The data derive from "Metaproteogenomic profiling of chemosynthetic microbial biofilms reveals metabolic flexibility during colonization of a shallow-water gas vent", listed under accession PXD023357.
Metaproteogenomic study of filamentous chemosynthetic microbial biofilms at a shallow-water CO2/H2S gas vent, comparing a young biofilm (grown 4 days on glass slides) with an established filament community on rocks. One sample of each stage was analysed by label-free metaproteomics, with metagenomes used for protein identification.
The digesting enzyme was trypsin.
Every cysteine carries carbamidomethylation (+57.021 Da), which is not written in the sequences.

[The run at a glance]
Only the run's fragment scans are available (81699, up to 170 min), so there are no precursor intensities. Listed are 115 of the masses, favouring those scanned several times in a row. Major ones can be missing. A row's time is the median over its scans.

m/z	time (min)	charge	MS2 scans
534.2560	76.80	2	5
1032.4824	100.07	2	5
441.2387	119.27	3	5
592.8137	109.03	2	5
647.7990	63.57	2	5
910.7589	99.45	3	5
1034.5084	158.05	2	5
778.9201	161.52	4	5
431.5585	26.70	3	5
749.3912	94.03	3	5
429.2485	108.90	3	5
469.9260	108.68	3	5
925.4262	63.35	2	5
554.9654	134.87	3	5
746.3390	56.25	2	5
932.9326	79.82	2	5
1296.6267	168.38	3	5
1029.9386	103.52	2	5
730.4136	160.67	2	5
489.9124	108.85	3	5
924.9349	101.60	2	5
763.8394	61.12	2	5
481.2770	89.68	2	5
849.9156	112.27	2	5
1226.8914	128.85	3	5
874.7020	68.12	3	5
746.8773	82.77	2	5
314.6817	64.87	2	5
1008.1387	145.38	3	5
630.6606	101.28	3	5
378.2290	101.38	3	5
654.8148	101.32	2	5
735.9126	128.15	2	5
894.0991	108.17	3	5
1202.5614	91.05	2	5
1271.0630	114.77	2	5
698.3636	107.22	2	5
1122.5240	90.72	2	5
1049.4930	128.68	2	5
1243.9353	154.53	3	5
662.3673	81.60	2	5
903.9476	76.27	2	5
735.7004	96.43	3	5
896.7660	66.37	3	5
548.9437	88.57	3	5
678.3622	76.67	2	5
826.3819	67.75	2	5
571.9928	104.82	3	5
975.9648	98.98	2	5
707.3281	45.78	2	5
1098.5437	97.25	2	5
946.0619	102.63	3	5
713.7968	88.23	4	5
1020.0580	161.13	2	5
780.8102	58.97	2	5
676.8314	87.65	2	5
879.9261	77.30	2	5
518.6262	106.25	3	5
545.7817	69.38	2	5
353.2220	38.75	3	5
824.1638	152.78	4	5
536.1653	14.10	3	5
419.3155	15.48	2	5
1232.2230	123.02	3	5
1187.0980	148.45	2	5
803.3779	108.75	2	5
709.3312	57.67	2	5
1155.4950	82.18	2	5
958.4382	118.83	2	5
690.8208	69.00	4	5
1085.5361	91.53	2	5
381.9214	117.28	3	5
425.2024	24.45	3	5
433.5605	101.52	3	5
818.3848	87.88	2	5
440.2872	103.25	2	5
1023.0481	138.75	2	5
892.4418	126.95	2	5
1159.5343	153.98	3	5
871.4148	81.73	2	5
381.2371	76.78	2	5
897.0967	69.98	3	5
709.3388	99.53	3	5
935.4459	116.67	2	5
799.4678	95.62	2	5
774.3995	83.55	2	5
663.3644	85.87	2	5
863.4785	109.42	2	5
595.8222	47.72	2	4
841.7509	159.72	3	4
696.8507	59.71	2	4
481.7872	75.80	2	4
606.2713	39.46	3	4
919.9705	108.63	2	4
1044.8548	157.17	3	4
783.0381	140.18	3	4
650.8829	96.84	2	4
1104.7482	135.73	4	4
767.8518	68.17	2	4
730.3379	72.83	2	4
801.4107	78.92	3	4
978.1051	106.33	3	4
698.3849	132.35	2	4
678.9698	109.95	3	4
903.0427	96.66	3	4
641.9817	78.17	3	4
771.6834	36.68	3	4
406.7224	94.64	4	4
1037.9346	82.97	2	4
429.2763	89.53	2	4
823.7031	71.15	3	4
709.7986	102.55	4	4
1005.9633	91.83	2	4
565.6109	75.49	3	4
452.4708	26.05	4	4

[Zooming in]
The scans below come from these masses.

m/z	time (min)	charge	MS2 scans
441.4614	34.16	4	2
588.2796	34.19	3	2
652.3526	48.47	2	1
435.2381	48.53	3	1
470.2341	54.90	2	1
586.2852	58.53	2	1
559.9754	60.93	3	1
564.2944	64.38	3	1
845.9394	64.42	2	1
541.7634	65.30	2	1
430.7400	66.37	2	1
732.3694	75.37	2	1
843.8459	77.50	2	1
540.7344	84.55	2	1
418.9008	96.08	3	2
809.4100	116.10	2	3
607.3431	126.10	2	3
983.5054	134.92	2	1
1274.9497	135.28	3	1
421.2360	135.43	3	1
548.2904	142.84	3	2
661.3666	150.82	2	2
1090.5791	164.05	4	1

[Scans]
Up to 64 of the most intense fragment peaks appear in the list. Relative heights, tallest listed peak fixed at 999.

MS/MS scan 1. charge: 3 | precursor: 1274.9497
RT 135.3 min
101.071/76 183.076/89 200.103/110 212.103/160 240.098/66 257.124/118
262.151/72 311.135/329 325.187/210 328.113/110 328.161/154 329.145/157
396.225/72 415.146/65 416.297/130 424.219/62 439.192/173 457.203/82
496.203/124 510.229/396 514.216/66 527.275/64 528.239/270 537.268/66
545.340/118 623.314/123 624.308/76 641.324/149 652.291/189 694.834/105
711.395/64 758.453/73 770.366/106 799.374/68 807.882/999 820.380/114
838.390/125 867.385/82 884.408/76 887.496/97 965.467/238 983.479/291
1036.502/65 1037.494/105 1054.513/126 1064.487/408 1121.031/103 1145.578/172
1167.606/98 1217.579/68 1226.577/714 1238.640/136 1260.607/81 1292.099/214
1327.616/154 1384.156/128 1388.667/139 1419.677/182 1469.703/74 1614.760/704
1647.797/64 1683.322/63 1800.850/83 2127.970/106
Candidate: no confident match

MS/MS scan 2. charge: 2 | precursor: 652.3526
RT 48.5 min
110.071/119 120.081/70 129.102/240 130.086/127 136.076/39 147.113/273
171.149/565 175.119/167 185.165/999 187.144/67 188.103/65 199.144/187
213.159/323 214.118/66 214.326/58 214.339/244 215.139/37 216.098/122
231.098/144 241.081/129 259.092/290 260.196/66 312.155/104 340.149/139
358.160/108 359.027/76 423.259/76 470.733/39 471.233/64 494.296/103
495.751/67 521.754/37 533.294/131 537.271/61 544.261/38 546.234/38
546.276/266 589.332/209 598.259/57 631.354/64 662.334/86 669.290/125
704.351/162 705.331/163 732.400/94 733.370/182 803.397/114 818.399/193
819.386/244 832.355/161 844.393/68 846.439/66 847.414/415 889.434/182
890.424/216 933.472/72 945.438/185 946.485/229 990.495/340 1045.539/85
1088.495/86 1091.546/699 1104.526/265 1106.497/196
Candidate: VITGSNTHAYIK - confident, 99%
Assignments: 110.071 -> H immonium | 129.102 -> y1-H2O | 130.086 -> y1-NH3 | 136.076 -> Y immonium | 147.113 -> y1 | 185.165 -> a2 | 213.159 -> b2 | 260.196 -> y2 | 423.259 -> y3 | 494.296 -> y4 | 495.751 -> y9²⁺ | 537.271 -> y10-H2O²⁺ | 546.276 -> y10²⁺ | 631.354 -> y5 | 732.400 -> y6 | 846.439 -> y7 | 933.472 -> y8 | 990.495 -> y9 | 1091.546 -> y10

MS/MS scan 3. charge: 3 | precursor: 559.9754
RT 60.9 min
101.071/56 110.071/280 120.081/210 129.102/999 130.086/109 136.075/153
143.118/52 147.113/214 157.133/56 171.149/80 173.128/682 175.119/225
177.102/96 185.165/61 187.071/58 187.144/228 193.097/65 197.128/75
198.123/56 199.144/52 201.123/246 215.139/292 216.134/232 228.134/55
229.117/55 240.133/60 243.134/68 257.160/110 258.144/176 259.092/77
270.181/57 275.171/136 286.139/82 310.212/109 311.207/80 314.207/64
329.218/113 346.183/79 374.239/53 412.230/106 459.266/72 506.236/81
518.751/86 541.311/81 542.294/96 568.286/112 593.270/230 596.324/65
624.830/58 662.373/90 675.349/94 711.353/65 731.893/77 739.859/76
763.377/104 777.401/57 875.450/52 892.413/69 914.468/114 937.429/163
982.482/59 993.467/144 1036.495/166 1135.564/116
Candidate: SKITIVVCDHIHQK - confident, 99%
Assignments: 101.071 -> Q immonium | 110.071 -> H immonium | 129.102 -> y1-H2O | 130.086 -> y1-NH3 | 147.113 -> y1 | 198.123 -> b2-H2O | 216.134 -> b2 | 257.160 -> y2-H2O | 258.144 -> y2-NH3 | 275.171 -> y2 | 311.207 -> b3-H2O | 314.207 -> int TIV | 329.218 -> b3 | 412.230 -> y3 | 518.751 -> y8²⁺ | 568.286 -> y9²⁺ | 624.830 -> y10²⁺ | 662.373 -> y5 | 675.349 -> y11²⁺ | 731.893 -> y12²⁺ | 777.401 -> y6 | 937.429 -> y7 | 1036.495 -> y8 | 1135.564 -> y9
Likely also present: SLEEVKTEGISGGNMK/3 at m/z 560.28, with 201.123 -> b2 | 506.236 -> y5 | 593.270 -> y6 | 763.377 -> y8 | 892.413 -> y9 | 993.467 -> y10

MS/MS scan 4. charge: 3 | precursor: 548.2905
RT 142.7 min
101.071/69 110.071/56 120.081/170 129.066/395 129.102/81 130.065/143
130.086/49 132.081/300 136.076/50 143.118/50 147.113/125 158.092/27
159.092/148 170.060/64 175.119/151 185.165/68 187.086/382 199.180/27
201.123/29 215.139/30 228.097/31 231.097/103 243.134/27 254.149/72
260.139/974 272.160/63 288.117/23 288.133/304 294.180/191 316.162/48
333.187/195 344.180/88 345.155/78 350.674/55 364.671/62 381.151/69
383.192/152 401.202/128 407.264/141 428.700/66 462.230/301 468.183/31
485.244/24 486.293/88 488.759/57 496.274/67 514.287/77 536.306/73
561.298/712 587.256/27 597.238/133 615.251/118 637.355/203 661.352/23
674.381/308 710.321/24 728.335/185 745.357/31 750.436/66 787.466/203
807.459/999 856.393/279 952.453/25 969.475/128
Candidate: DQHSFLQLIVEGTR - confident, 99%
Assignments: 101.071 -> Q immonium | 110.071 -> H immonium | 120.081 -> F immonium | 158.092 -> y1-NH3 | 175.119 -> y1 | 288.117 -> int EGT | 316.162 -> y3-NH3 | 333.187 -> y3 | 364.671 -> b6²⁺ | 381.151 -> b3 | 428.700 -> b7²⁺ | 462.230 -> y4 | 468.183 -> b4 | 485.244 -> b8²⁺ | 561.298 -> y5 | 587.256 -> a5 | 597.238 -> b5-H2O | 615.251 -> b5 | 674.381 -> y6 | 710.321 -> b6-H2O | 728.335 -> b6 | 787.466 -> y7 | 856.393 -> b7 | 952.453 -> b8-NH3 | 969.475 -> b8

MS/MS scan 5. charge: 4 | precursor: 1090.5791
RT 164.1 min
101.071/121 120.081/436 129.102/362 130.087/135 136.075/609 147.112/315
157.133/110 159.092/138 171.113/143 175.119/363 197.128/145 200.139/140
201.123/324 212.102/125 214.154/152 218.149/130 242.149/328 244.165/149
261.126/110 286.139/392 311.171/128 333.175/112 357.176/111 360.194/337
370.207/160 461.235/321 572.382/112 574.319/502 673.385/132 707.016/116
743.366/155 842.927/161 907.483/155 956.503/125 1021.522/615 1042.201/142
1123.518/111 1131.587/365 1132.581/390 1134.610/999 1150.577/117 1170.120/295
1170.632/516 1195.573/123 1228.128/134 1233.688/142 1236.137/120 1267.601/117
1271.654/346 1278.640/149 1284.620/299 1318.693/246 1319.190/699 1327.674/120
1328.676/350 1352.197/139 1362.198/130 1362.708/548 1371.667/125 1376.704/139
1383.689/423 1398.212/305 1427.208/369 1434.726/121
Candidate: unidentified

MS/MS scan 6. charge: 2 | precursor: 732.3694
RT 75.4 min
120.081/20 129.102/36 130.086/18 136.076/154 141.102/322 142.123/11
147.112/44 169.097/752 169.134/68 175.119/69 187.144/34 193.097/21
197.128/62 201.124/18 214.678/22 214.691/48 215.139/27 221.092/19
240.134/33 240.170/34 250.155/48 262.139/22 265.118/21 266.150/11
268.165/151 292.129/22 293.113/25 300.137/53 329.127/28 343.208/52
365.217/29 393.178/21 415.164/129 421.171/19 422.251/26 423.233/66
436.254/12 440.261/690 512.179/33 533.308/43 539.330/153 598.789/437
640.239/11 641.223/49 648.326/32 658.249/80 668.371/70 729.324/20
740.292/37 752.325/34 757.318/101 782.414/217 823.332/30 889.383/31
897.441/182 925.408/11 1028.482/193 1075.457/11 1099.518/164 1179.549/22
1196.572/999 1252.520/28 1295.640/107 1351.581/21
Candidate: APVPAMDNEVPPAR - confident, 99%
Assignments: 141.102 -> a2 | 169.097 -> b2 | 169.134 -> int PV-CO | 175.119 -> y1 | 197.128 -> int PV | 240.170 -> a3 | 250.155 -> b3-H2O | 266.150 -> int PPA | 268.165 -> b3 | 300.137 -> int PAM | 343.208 -> y3 | 365.217 -> b4 | 415.164 -> int PAMD | 422.251 -> y4-H2O | 423.233 -> y4-NH3 | 436.254 -> b5 | 440.261 -> y4 | 539.330 -> y5 | 598.789 -> y11²⁺ | 648.326 -> y12²⁺ | 658.249 -> int PAMDNE | 668.371 -> y6 | 782.414 -> y7 | 897.441 -> y8 | 925.408 -> b9 | 1028.482 -> y9 | 1099.518 -> y10 | 1179.549 -> y11-NH3 | 1196.572 -> y11 | 1295.640 -> y12

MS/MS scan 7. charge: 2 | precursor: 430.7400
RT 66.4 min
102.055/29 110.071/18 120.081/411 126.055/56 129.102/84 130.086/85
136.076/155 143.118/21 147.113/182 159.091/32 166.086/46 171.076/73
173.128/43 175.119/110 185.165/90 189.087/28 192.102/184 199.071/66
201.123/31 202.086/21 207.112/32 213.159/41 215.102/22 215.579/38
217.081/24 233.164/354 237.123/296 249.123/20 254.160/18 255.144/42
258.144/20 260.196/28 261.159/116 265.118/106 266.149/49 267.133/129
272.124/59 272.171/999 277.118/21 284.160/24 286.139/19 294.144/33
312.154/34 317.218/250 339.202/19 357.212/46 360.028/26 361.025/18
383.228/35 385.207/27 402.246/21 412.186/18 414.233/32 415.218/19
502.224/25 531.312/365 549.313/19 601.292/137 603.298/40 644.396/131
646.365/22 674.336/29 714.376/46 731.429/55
Candidate: ESLVDGIK - probable, 90%
Assignments: 102.055 -> a1 | 129.102 -> y1-H2O | 130.086 -> y1-NH3 | 147.113 -> y1 | 189.087 -> a2 | 199.071 -> b2-H2O | 217.081 -> b2 | 260.196 -> y2 | 272.124 -> int VDG | 286.139 -> int DGI | 312.154 -> b3-H2O | 317.218 -> y3 | 357.212 -> y7-H2O²⁺ | 385.207 -> int LVDG | 414.233 -> y4-H2O | 415.218 -> y4-NH3 | 531.312 -> y5 | 644.396 -> y6 | 731.429 -> y7

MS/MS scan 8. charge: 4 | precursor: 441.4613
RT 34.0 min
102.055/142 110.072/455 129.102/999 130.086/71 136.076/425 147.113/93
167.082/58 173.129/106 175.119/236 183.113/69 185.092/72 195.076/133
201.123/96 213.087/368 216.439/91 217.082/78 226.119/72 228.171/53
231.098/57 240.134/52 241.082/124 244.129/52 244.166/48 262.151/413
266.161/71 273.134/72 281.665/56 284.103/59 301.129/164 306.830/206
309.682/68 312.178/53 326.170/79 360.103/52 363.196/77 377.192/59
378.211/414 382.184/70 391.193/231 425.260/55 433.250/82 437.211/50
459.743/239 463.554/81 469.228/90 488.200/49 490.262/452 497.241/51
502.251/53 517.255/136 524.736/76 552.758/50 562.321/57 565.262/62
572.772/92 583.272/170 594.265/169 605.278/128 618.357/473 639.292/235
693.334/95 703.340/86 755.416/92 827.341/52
Candidate: EEVKDEDYHKVESR - confident, 99%
Assignments: 102.055 -> a1 | 110.072 -> H immonium | 136.076 -> Y immonium | 175.119 -> y1 | 217.082 -> int ES | 228.171 -> int VK | 231.098 -> a2 | 241.082 -> b2-H2O | 244.129 -> int KD | 262.151 -> y2 | 266.161 -> int HK | 273.134 -> int YH-CO | 301.129 -> int YH | 306.830 -> y7³⁺ | 309.682 -> y5²⁺ | 360.103 -> int DED | 378.211 -> y6²⁺ | 391.193 -> y3 | 459.743 -> y7²⁺ | 469.228 -> y11³⁺ | 488.200 -> int KDED | 490.262 -> y4 | 502.251 -> y12³⁺ | 517.255 -> y8²⁺ | 572.772 -> y9-H2O²⁺ | 583.272 -> b5-H2O | 618.357 -> y5 | 639.292 -> y10²⁺ | 703.340 -> y11²⁺ | 755.416 -> y6 | 827.341 -> b7-H2O

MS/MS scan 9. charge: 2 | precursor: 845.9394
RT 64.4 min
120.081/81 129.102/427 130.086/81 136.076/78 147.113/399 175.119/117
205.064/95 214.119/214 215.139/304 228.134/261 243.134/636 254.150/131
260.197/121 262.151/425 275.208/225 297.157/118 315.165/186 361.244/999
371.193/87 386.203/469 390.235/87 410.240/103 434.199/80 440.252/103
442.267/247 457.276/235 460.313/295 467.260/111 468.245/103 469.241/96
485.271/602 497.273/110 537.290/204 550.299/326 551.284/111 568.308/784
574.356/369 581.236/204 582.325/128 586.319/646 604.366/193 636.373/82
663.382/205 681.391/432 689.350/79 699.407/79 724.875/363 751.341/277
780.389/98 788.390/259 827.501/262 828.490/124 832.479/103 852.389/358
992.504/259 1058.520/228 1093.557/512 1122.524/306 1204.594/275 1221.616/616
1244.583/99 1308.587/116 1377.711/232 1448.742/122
Candidate: LEAGVQTCEVTLDKK - confident, 99%
Assignments: 129.102 -> y1-H2O | 130.086 -> y1-NH3 | 147.113 -> y1 | 215.139 -> a2 | 228.134 -> int AGV | 243.134 -> b2 | 275.208 -> y2 | 371.193 -> b4 | 386.203 -> int GVQT | 390.235 -> y3 | 604.366 -> y5 | 689.350 -> y12²⁺ | 724.875 -> y13²⁺ | 780.389 -> y14-H2O²⁺ | 832.479 -> y7 | 992.504 -> y8 | 1093.557 -> y9 | 1204.594 -> y10-NH3 | 1221.616 -> y10 | 1377.711 -> y12 | 1448.742 -> y13

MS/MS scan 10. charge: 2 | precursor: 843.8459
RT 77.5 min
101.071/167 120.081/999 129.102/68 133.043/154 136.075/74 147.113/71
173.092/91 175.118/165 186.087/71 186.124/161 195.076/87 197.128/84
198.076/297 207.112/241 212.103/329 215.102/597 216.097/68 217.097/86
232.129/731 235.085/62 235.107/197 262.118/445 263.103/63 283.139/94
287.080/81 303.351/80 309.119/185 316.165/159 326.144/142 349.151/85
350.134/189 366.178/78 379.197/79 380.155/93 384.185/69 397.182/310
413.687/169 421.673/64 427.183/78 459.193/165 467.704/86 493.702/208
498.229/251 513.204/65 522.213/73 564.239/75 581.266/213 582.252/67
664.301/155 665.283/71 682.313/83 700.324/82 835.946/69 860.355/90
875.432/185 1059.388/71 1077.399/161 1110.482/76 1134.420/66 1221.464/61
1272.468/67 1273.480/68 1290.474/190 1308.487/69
Candidate: NPNATTTCGCGSSFNV - confident, 99%
Assignments: 120.081 -> F immonium | 133.043 -> C(cam) immonium | 173.092 -> int AT | 186.087 -> int NA | 195.076 -> b2-NH3 | 207.112 -> int SF-CO | 212.103 -> b2 | 215.102 -> y2-NH3 | 217.097 -> int SF-H2O | 232.129 -> y2 | 235.107 -> int SF | 262.118 -> int FN | 283.139 -> int PNA | 309.119 -> b3-NH3 | 326.144 -> b3 | 349.151 -> int SFN | 379.197 -> y3 | 380.155 -> b4-NH3 | 384.185 -> int PNAT | 397.182 -> b4 | 498.229 -> b5 | 581.266 -> b6-H2O | 582.252 -> b6-NH3 | 682.313 -> b7-H2O | 700.324 -> b7 | 860.355 -> b8 | 1059.388 -> b10-H2O | 1077.399 -> b10 | 1134.420 -> b11 | 1221.464 -> b12 | 1273.480 -> y12-NH3 | 1290.474 -> b13-H2O | 1308.487 -> b13

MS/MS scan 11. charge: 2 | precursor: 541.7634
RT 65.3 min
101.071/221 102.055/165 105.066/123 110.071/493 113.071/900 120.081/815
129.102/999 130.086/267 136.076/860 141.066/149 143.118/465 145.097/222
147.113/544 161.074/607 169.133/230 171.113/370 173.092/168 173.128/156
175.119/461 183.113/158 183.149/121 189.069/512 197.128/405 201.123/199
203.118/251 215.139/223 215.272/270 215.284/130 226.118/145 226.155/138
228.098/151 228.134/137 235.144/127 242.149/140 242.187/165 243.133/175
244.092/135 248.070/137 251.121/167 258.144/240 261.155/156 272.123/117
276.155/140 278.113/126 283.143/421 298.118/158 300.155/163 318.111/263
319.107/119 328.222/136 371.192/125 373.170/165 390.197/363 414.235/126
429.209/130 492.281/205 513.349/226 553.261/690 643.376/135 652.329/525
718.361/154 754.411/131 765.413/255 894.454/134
Candidate: GMEIVYNEK - confident, 99%
Assignments: 102.055 -> E immonium | 129.102 -> y1-H2O | 130.086 -> y1-NH3 | 136.076 -> Y immonium | 147.113 -> y1 | 161.074 -> a2 | 189.069 -> b2 | 258.144 -> y2-H2O | 276.155 -> y2 | 318.111 -> b3 | 373.170 -> y3-NH3 | 390.197 -> y3 | 553.261 -> y4 | 652.329 -> y5 | 765.413 -> y6 | 894.454 -> y7

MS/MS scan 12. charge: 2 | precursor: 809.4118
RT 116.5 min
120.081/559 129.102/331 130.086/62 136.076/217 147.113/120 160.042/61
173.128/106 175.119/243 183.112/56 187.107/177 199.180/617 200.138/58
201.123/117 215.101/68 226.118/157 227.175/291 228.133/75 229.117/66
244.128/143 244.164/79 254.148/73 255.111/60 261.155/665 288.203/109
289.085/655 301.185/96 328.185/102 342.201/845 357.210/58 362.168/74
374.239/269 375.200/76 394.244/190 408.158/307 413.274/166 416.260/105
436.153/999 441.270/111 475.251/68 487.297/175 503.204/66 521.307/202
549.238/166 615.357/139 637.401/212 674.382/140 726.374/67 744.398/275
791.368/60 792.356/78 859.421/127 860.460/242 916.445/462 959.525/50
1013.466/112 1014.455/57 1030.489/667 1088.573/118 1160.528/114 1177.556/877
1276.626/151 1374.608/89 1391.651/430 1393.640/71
Candidate: IIDVFNGDEQAQIR - confident, 99%
Assignments: 120.081 -> F immonium | 175.119 -> y1 | 187.107 -> int DV-CO | 199.180 -> a2 | 201.123 -> int ID-CO | 215.101 -> int DV | 227.175 -> b2 | 229.117 -> int ID | 288.203 -> y2 | 328.185 -> int IDV | 342.201 -> b3 | 362.168 -> int DVF | 413.274 -> a4 | 416.260 -> y3 | 441.270 -> b4 | 475.251 -> int IDVF | 487.297 -> y4 | 615.357 -> y5 | 744.398 -> y6 | 859.421 -> y7 | 916.445 -> y8 | 1013.466 -> y9-NH3 | 1030.489 -> y9 | 1160.528 -> y10-NH3 | 1177.556 -> y10 | 1276.626 -> y11 | 1391.651 -> y12

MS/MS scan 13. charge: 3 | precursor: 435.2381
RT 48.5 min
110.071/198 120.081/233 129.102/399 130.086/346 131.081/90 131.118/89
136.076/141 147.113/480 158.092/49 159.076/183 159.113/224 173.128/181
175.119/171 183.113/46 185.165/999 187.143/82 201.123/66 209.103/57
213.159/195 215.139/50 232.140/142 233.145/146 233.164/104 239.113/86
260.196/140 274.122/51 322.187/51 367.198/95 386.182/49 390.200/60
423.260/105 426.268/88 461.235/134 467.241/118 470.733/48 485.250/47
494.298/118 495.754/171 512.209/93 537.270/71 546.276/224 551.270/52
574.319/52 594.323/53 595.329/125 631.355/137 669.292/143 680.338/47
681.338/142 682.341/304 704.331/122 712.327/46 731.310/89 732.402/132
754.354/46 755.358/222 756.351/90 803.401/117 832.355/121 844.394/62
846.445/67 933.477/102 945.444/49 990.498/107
Same neutral mass as scan 2, in a different charge state and at about the same time. Shared peaks include that scan's y4, y5, y6, y7, y8, y9, y9²⁺ and y10²⁺.
Candidate: VITGSNTHAYIK - confident, 99%
Assignments: 110.071 -> H immonium | 129.102 -> y1-H2O | 130.086 -> y1-NH3 | 131.081 -> int TG-CO | 136.076 -> Y immonium | 147.113 -> y1 | 159.076 -> int TG | 185.165 -> a2 | 187.143 -> int IT-CO | 209.103 -> int HA | 213.159 -> b2 | 215.139 -> int IT | 239.113 -> int TH | 260.196 -> y2 | 423.260 -> y3 | 467.241 -> y8²⁺ | 485.250 -> int HAYI | 494.298 -> y4 | 495.754 -> y9²⁺ | 537.270 -> y10-H2O²⁺ | 546.276 -> y10²⁺ | 631.355 -> y5 | 732.402 -> y6 | 846.445 -> y7 | 933.477 -> y8 | 990.498 -> y9

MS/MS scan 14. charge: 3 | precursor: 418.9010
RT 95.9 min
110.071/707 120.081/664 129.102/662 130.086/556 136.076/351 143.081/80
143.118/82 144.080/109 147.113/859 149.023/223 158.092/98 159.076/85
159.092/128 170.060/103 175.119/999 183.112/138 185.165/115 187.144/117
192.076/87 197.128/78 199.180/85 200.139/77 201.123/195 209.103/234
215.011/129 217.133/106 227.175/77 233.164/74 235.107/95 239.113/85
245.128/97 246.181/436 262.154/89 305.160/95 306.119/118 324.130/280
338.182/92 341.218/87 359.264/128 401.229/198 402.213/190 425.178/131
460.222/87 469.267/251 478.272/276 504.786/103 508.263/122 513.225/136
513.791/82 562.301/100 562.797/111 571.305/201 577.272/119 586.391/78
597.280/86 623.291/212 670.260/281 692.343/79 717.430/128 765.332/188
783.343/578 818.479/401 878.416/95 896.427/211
Candidate: none found

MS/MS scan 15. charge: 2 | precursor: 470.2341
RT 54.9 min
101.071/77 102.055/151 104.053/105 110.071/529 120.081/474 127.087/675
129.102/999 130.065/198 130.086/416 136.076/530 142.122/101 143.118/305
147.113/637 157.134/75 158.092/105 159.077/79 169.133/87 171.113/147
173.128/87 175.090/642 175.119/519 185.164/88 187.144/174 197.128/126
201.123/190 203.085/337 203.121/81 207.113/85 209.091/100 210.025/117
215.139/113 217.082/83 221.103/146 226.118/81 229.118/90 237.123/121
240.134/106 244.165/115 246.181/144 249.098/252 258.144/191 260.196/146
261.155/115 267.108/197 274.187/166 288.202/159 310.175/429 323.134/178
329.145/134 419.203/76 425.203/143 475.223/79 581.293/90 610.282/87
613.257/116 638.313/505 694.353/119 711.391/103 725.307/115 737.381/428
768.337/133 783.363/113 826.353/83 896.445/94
Candidate: AMVGGVDYK - probable, 90%
Assignments: 104.053 -> M immonium | 129.102 -> y1-H2O | 130.086 -> y1-NH3 | 136.076 -> Y immonium | 147.113 -> y1 | 175.090 -> a2 | 203.085 -> b2 | 310.175 -> y2 | 329.145 -> int GGVD | 425.203 -> y3 | 581.293 -> y5 | 638.313 -> y6 | 737.381 -> y7

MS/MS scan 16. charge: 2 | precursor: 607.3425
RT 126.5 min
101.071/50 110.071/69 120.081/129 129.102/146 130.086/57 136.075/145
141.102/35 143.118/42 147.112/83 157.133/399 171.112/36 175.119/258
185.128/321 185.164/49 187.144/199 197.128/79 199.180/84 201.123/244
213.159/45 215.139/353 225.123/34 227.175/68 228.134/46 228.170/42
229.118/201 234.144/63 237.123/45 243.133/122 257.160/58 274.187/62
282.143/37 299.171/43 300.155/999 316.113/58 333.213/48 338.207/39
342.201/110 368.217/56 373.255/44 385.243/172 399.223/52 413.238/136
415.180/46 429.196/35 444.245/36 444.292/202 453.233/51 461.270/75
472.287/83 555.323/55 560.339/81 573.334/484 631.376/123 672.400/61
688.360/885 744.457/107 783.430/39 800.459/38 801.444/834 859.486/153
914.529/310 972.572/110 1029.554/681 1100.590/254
Candidate: LADLLDEAVVR - confident, 99%
Assignments: 143.118 -> int AV-CO | 157.133 -> a2 | 171.112 -> int AV | 175.119 -> y1 | 185.128 -> b2 | 199.180 -> int LL-CO | 201.123 -> int DL-CO | 227.175 -> int LL | 229.118 -> int DL | 257.160 -> y2-NH3 | 274.187 -> y2 | 282.143 -> b3-H2O | 300.155 -> b3 | 316.113 -> int DEA | 342.201 -> int DLL | 373.255 -> y3 | 385.243 -> a4 | 399.223 -> int EAVV | 413.238 -> b4 | 415.180 -> int DEAV | 429.196 -> int LDEA | 444.292 -> y4 | 555.323 -> y5-H2O | 573.334 -> y5 | 688.360 -> y6 | 783.430 -> y7-H2O | 801.444 -> y7 | 914.529 -> y8 | 1029.554 -> y9 | 1100.590 -> y10

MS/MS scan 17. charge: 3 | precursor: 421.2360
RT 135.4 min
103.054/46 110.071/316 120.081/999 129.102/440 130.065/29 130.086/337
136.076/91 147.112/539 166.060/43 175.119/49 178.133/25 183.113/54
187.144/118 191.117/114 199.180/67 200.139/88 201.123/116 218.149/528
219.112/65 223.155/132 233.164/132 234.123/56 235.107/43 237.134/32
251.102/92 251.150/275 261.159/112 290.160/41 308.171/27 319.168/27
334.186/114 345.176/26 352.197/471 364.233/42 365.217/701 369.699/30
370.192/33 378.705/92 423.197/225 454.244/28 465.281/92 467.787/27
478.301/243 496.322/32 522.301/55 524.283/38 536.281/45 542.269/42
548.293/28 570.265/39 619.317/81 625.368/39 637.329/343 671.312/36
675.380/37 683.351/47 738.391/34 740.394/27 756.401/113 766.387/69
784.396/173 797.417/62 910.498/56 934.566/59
Candidate: no reliable match

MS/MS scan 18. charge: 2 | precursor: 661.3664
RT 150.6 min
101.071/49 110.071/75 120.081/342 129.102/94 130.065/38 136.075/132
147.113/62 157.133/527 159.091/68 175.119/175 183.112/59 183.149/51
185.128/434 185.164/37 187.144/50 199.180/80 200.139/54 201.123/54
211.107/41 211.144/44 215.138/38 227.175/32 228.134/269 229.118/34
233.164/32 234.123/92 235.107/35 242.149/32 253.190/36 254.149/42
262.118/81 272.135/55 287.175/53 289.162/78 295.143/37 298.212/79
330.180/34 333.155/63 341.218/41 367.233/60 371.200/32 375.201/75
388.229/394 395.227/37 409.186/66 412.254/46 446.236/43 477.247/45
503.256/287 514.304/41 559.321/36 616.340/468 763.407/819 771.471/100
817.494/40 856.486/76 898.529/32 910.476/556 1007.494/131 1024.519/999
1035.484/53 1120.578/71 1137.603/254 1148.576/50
Candidate: ALINFFLDVNR - confident, 99%
Assignments: 120.081 -> F immonium | 157.133 -> a2 | 175.119 -> y1 | 185.128 -> b2 | 199.180 -> int LI-CO | 200.139 -> int IN-CO | 201.123 -> int LD-CO | 227.175 -> int LI | 228.134 -> int IN | 229.118 -> int LD | 234.123 -> int NF-CO | 262.118 -> int NF | 272.135 -> y2-NH3 | 289.162 -> y2 | 295.143 -> int FF | 298.212 -> b3 | 341.218 -> int LIN | 371.200 -> y3-NH3 | 375.201 -> int INF | 388.229 -> y3 | 395.227 -> b4-NH3 | 409.186 -> int NFF | 412.254 -> b4 | 503.256 -> y4 | 559.321 -> b5 | 616.340 -> y5 | 763.407 -> y6 | 910.476 -> y7 | 1007.494 -> y8-NH3 | 1024.519 -> y8 | 1120.578 -> y9-NH3 | 1137.603 -> y9

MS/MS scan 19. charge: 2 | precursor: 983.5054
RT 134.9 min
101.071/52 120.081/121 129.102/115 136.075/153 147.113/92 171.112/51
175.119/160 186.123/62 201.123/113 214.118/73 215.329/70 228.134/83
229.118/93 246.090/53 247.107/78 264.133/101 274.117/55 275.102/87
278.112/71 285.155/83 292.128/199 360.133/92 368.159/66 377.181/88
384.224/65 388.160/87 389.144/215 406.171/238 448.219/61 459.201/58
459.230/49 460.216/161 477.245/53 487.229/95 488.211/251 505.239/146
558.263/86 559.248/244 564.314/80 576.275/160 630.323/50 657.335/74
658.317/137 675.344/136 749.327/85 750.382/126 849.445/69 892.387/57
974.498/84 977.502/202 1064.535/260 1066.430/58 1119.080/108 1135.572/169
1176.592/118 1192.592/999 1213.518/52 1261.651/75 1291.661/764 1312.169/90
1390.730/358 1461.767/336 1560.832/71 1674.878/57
Candidate: QYNVAVVGASGAVGEELFR - confident, 99%
Assignments: 101.071 -> a1 | 120.081 -> F immonium | 136.075 -> Y immonium | 171.112 -> int VA | 175.119 -> y1 | 186.123 -> int NV-CO | 214.118 -> int NV | 228.134 -> int VGA | 264.133 -> a2 | 274.117 -> b2-H2O | 275.102 -> b2-NH3 | 278.112 -> int YN | 285.155 -> int NVA | 292.128 -> b2 | 377.181 -> int YNV | 384.224 -> int NVAV | 388.160 -> b3-H2O | 389.144 -> b3-NH3 | 406.171 -> b3 | 448.219 -> int YNVA | 477.245 -> a4 | 487.229 -> b4-H2O | 488.211 -> b4-NH3 | 505.239 -> b4 | 558.263 -> b5-H2O | 559.248 -> b5-NH3 | 564.314 -> y4 | 576.275 -> b5 | 657.335 -> b6-H2O | 658.317 -> b6-NH3 | 675.344 -> b6 | 750.382 -> y6 | 849.445 -> y7 | 974.498 -> precursor-H2O²⁺ | 977.502 -> y9 | 1064.535 -> y10 | 1135.572 -> y11 | 1192.592 -> y12 | 1291.661 -> y13 | 1390.730 -> y14 | 1461.767 -> y15 | 1560.832 -> y16 | 1674.878 -> y17

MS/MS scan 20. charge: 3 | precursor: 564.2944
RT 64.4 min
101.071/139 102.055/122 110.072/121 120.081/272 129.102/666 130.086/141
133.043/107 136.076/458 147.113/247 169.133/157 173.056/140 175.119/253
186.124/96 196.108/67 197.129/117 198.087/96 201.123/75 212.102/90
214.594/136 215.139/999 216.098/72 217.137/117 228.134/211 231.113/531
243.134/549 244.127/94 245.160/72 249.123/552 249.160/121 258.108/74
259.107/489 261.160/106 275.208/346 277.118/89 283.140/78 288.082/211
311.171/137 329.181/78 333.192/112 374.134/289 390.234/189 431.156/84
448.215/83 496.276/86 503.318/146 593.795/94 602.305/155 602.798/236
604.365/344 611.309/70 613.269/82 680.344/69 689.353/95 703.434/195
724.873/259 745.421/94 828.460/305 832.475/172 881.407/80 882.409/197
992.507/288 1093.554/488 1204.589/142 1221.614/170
The same neutral mass as scan 9, in a different charge state and at about the same time. The peaks in common include that scan's y3, y5, y7, y8, y9, y10, y12²⁺ and y13²⁺.
Candidate: LEAGVQTCEVTLDKK - confident, 99%
Assignments: 101.071 -> Q immonium | 102.055 -> E immonium | 129.102 -> y1-H2O | 130.086 -> y1-NH3 | 133.043 -> C(cam) immonium | 147.113 -> y1 | 201.123 -> int VT | 215.139 -> a2 | 228.134 -> int VQ | 243.134 -> b2 | 244.127 -> int DK | 258.108 -> int EAG | 275.208 -> y2 | 311.171 -> int VQT-H2O | 329.181 -> int VQT | 390.234 -> y3 | 503.318 -> y4 | 602.305 -> y10-H2O²⁺ | 602.798 -> y10-NH3²⁺ | 604.365 -> y5 | 611.309 -> y10²⁺ | 680.344 -> y12-H2O²⁺ | 689.353 -> y12²⁺ | 703.434 -> y6 | 724.873 -> y13²⁺ | 832.475 -> y7 | 992.507 -> y8 | 1093.554 -> y9 | 1204.589 -> y10-NH3 | 1221.614 -> y10

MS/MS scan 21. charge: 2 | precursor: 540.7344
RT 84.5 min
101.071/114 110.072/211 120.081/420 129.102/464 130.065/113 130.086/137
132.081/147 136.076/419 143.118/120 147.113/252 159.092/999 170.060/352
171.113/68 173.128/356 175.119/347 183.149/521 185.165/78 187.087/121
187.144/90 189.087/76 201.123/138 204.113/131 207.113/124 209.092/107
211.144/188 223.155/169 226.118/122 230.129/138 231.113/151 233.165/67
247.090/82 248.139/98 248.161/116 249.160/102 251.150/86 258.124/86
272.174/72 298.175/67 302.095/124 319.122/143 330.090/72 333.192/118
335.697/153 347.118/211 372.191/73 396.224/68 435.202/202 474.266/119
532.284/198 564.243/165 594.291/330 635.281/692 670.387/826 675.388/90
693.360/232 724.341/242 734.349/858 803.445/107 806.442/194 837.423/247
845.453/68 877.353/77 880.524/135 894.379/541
Candidate: WCVAEMER - confident, 99%
Assignments: 159.092 -> W immonium | 175.119 -> y1 | 319.122 -> a2 | 347.118 -> b2 | 435.202 -> y3 | 564.243 -> y4 | 635.281 -> y5 | 734.349 -> y6 | 877.353 -> y7-NH3 | 894.379 -> y7

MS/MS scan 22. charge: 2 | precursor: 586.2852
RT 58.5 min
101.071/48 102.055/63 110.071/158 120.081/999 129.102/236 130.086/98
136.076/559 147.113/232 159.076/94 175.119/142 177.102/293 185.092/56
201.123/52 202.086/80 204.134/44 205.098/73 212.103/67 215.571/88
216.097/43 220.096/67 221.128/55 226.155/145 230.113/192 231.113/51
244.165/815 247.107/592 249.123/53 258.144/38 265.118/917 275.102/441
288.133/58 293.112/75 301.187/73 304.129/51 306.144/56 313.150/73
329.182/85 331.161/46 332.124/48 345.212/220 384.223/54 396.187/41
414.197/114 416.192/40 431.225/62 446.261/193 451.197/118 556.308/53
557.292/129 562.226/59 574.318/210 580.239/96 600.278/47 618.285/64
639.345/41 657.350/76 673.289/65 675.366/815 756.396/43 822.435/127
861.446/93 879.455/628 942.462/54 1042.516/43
Candidate: EYGFTQTTPK - confident, 99%
Assignments: 101.071 -> Q immonium | 102.055 -> a1 | 120.081 -> F immonium | 129.102 -> y1-H2O | 130.086 -> y1-NH3 | 136.076 -> Y immonium | 147.113 -> y1 | 177.102 -> int GF-CO | 205.098 -> int GF | 212.103 -> int TQ-H2O | 221.128 -> int FT-CO | 226.155 -> y2-H2O | 230.113 -> int TQ | 231.113 -> int FT-H2O | 244.165 -> y2 | 249.123 -> int FT | 265.118 -> a2 | 275.102 -> b2-H2O | 288.133 -> int GFT-H2O | 293.112 -> b2 | 306.144 -> int GFT | 313.150 -> int TQT-H2O | 329.182 -> y6-H2O²⁺ | 331.161 -> int TQT | 332.124 -> b3-H2O | 345.212 -> y3 | 431.225 -> y8-H2O²⁺ | 446.261 -> y4 | 556.308 -> y5-H2O | 557.292 -> y5-NH3 | 574.318 -> y5 | 580.239 -> b5-H2O | 657.350 -> y6-H2O | 675.366 -> y6 | 822.435 -> y7 | 861.446 -> y8-H2O | 879.455 -> y8 | 1042.516 -> y9

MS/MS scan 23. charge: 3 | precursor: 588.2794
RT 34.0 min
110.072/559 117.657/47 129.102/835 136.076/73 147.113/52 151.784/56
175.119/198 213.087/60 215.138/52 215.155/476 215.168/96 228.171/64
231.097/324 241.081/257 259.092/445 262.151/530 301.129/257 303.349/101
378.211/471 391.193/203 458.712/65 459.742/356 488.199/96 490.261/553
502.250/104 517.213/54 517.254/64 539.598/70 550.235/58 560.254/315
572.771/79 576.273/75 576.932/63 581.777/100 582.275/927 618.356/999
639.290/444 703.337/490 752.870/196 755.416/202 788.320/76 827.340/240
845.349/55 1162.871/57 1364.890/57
Same neutral mass as scan 8, in a different charge state and at about the same time. The peaks in common include that scan's y5, y6, y6²⁺, y7²⁺, y8²⁺, y10²⁺, y11²⁺ and y12³⁺.
Candidate: EEVKDEDYHKVESR - confident, 99%
Assignments: 110.072 -> H immonium | 136.076 -> Y immonium | 175.119 -> y1 | 228.171 -> int VK | 231.097 -> a2 | 241.081 -> b2-H2O | 259.092 -> b2 | 262.151 -> y2 | 301.129 -> int YH | 378.211 -> y6²⁺ | 391.193 -> y3 | 459.742 -> y7²⁺ | 488.199 -> int KDED | 490.261 -> y4 | 502.250 -> y12³⁺ | 517.254 -> y8²⁺ | 572.771 -> y9-H2O²⁺ | 581.777 -> y9²⁺ | 582.275 -> precursor-H2O³⁺ | 618.356 -> y5 | 639.290 -> y10²⁺ | 703.337 -> y11²⁺ | 752.870 -> y12²⁺ | 755.416 -> y6 | 827.340 -> b7-H2O | 845.349 -> b7

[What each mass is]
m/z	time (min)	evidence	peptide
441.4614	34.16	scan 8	EEVKDEDYHKVESR
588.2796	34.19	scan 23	EEVKDEDYHKVESR
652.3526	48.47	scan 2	VITGSNTHAYIK
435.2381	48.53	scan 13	VITGSNTHAYIK
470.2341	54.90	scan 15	AMVGGVDYK
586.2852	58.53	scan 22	EYGFTQTTPK
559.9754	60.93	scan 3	SKITIVVCDHIHQK
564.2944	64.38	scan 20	LEAGVQTCEVTLDKK
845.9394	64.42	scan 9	LEAGVQTCEVTLDKK
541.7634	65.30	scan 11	GMEIVYNEK
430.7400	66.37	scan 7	ESLVDGIK
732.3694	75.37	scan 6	APVPAMDNEVPPAR
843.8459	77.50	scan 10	NPNATTTCGCGSSFNV
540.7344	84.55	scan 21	WCVAEMER
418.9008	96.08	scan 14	unassigned
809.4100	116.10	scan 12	IIDVFNGDEQAQIR
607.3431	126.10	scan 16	LADLLDEAVVR
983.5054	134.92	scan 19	QYNVAVVGASGAVGEELFR
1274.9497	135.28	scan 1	unassigned
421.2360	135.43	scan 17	unassigned
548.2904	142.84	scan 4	DQHSFLQLIVEGTR
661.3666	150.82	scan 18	ALINFFLDVNR
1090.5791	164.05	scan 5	unassigned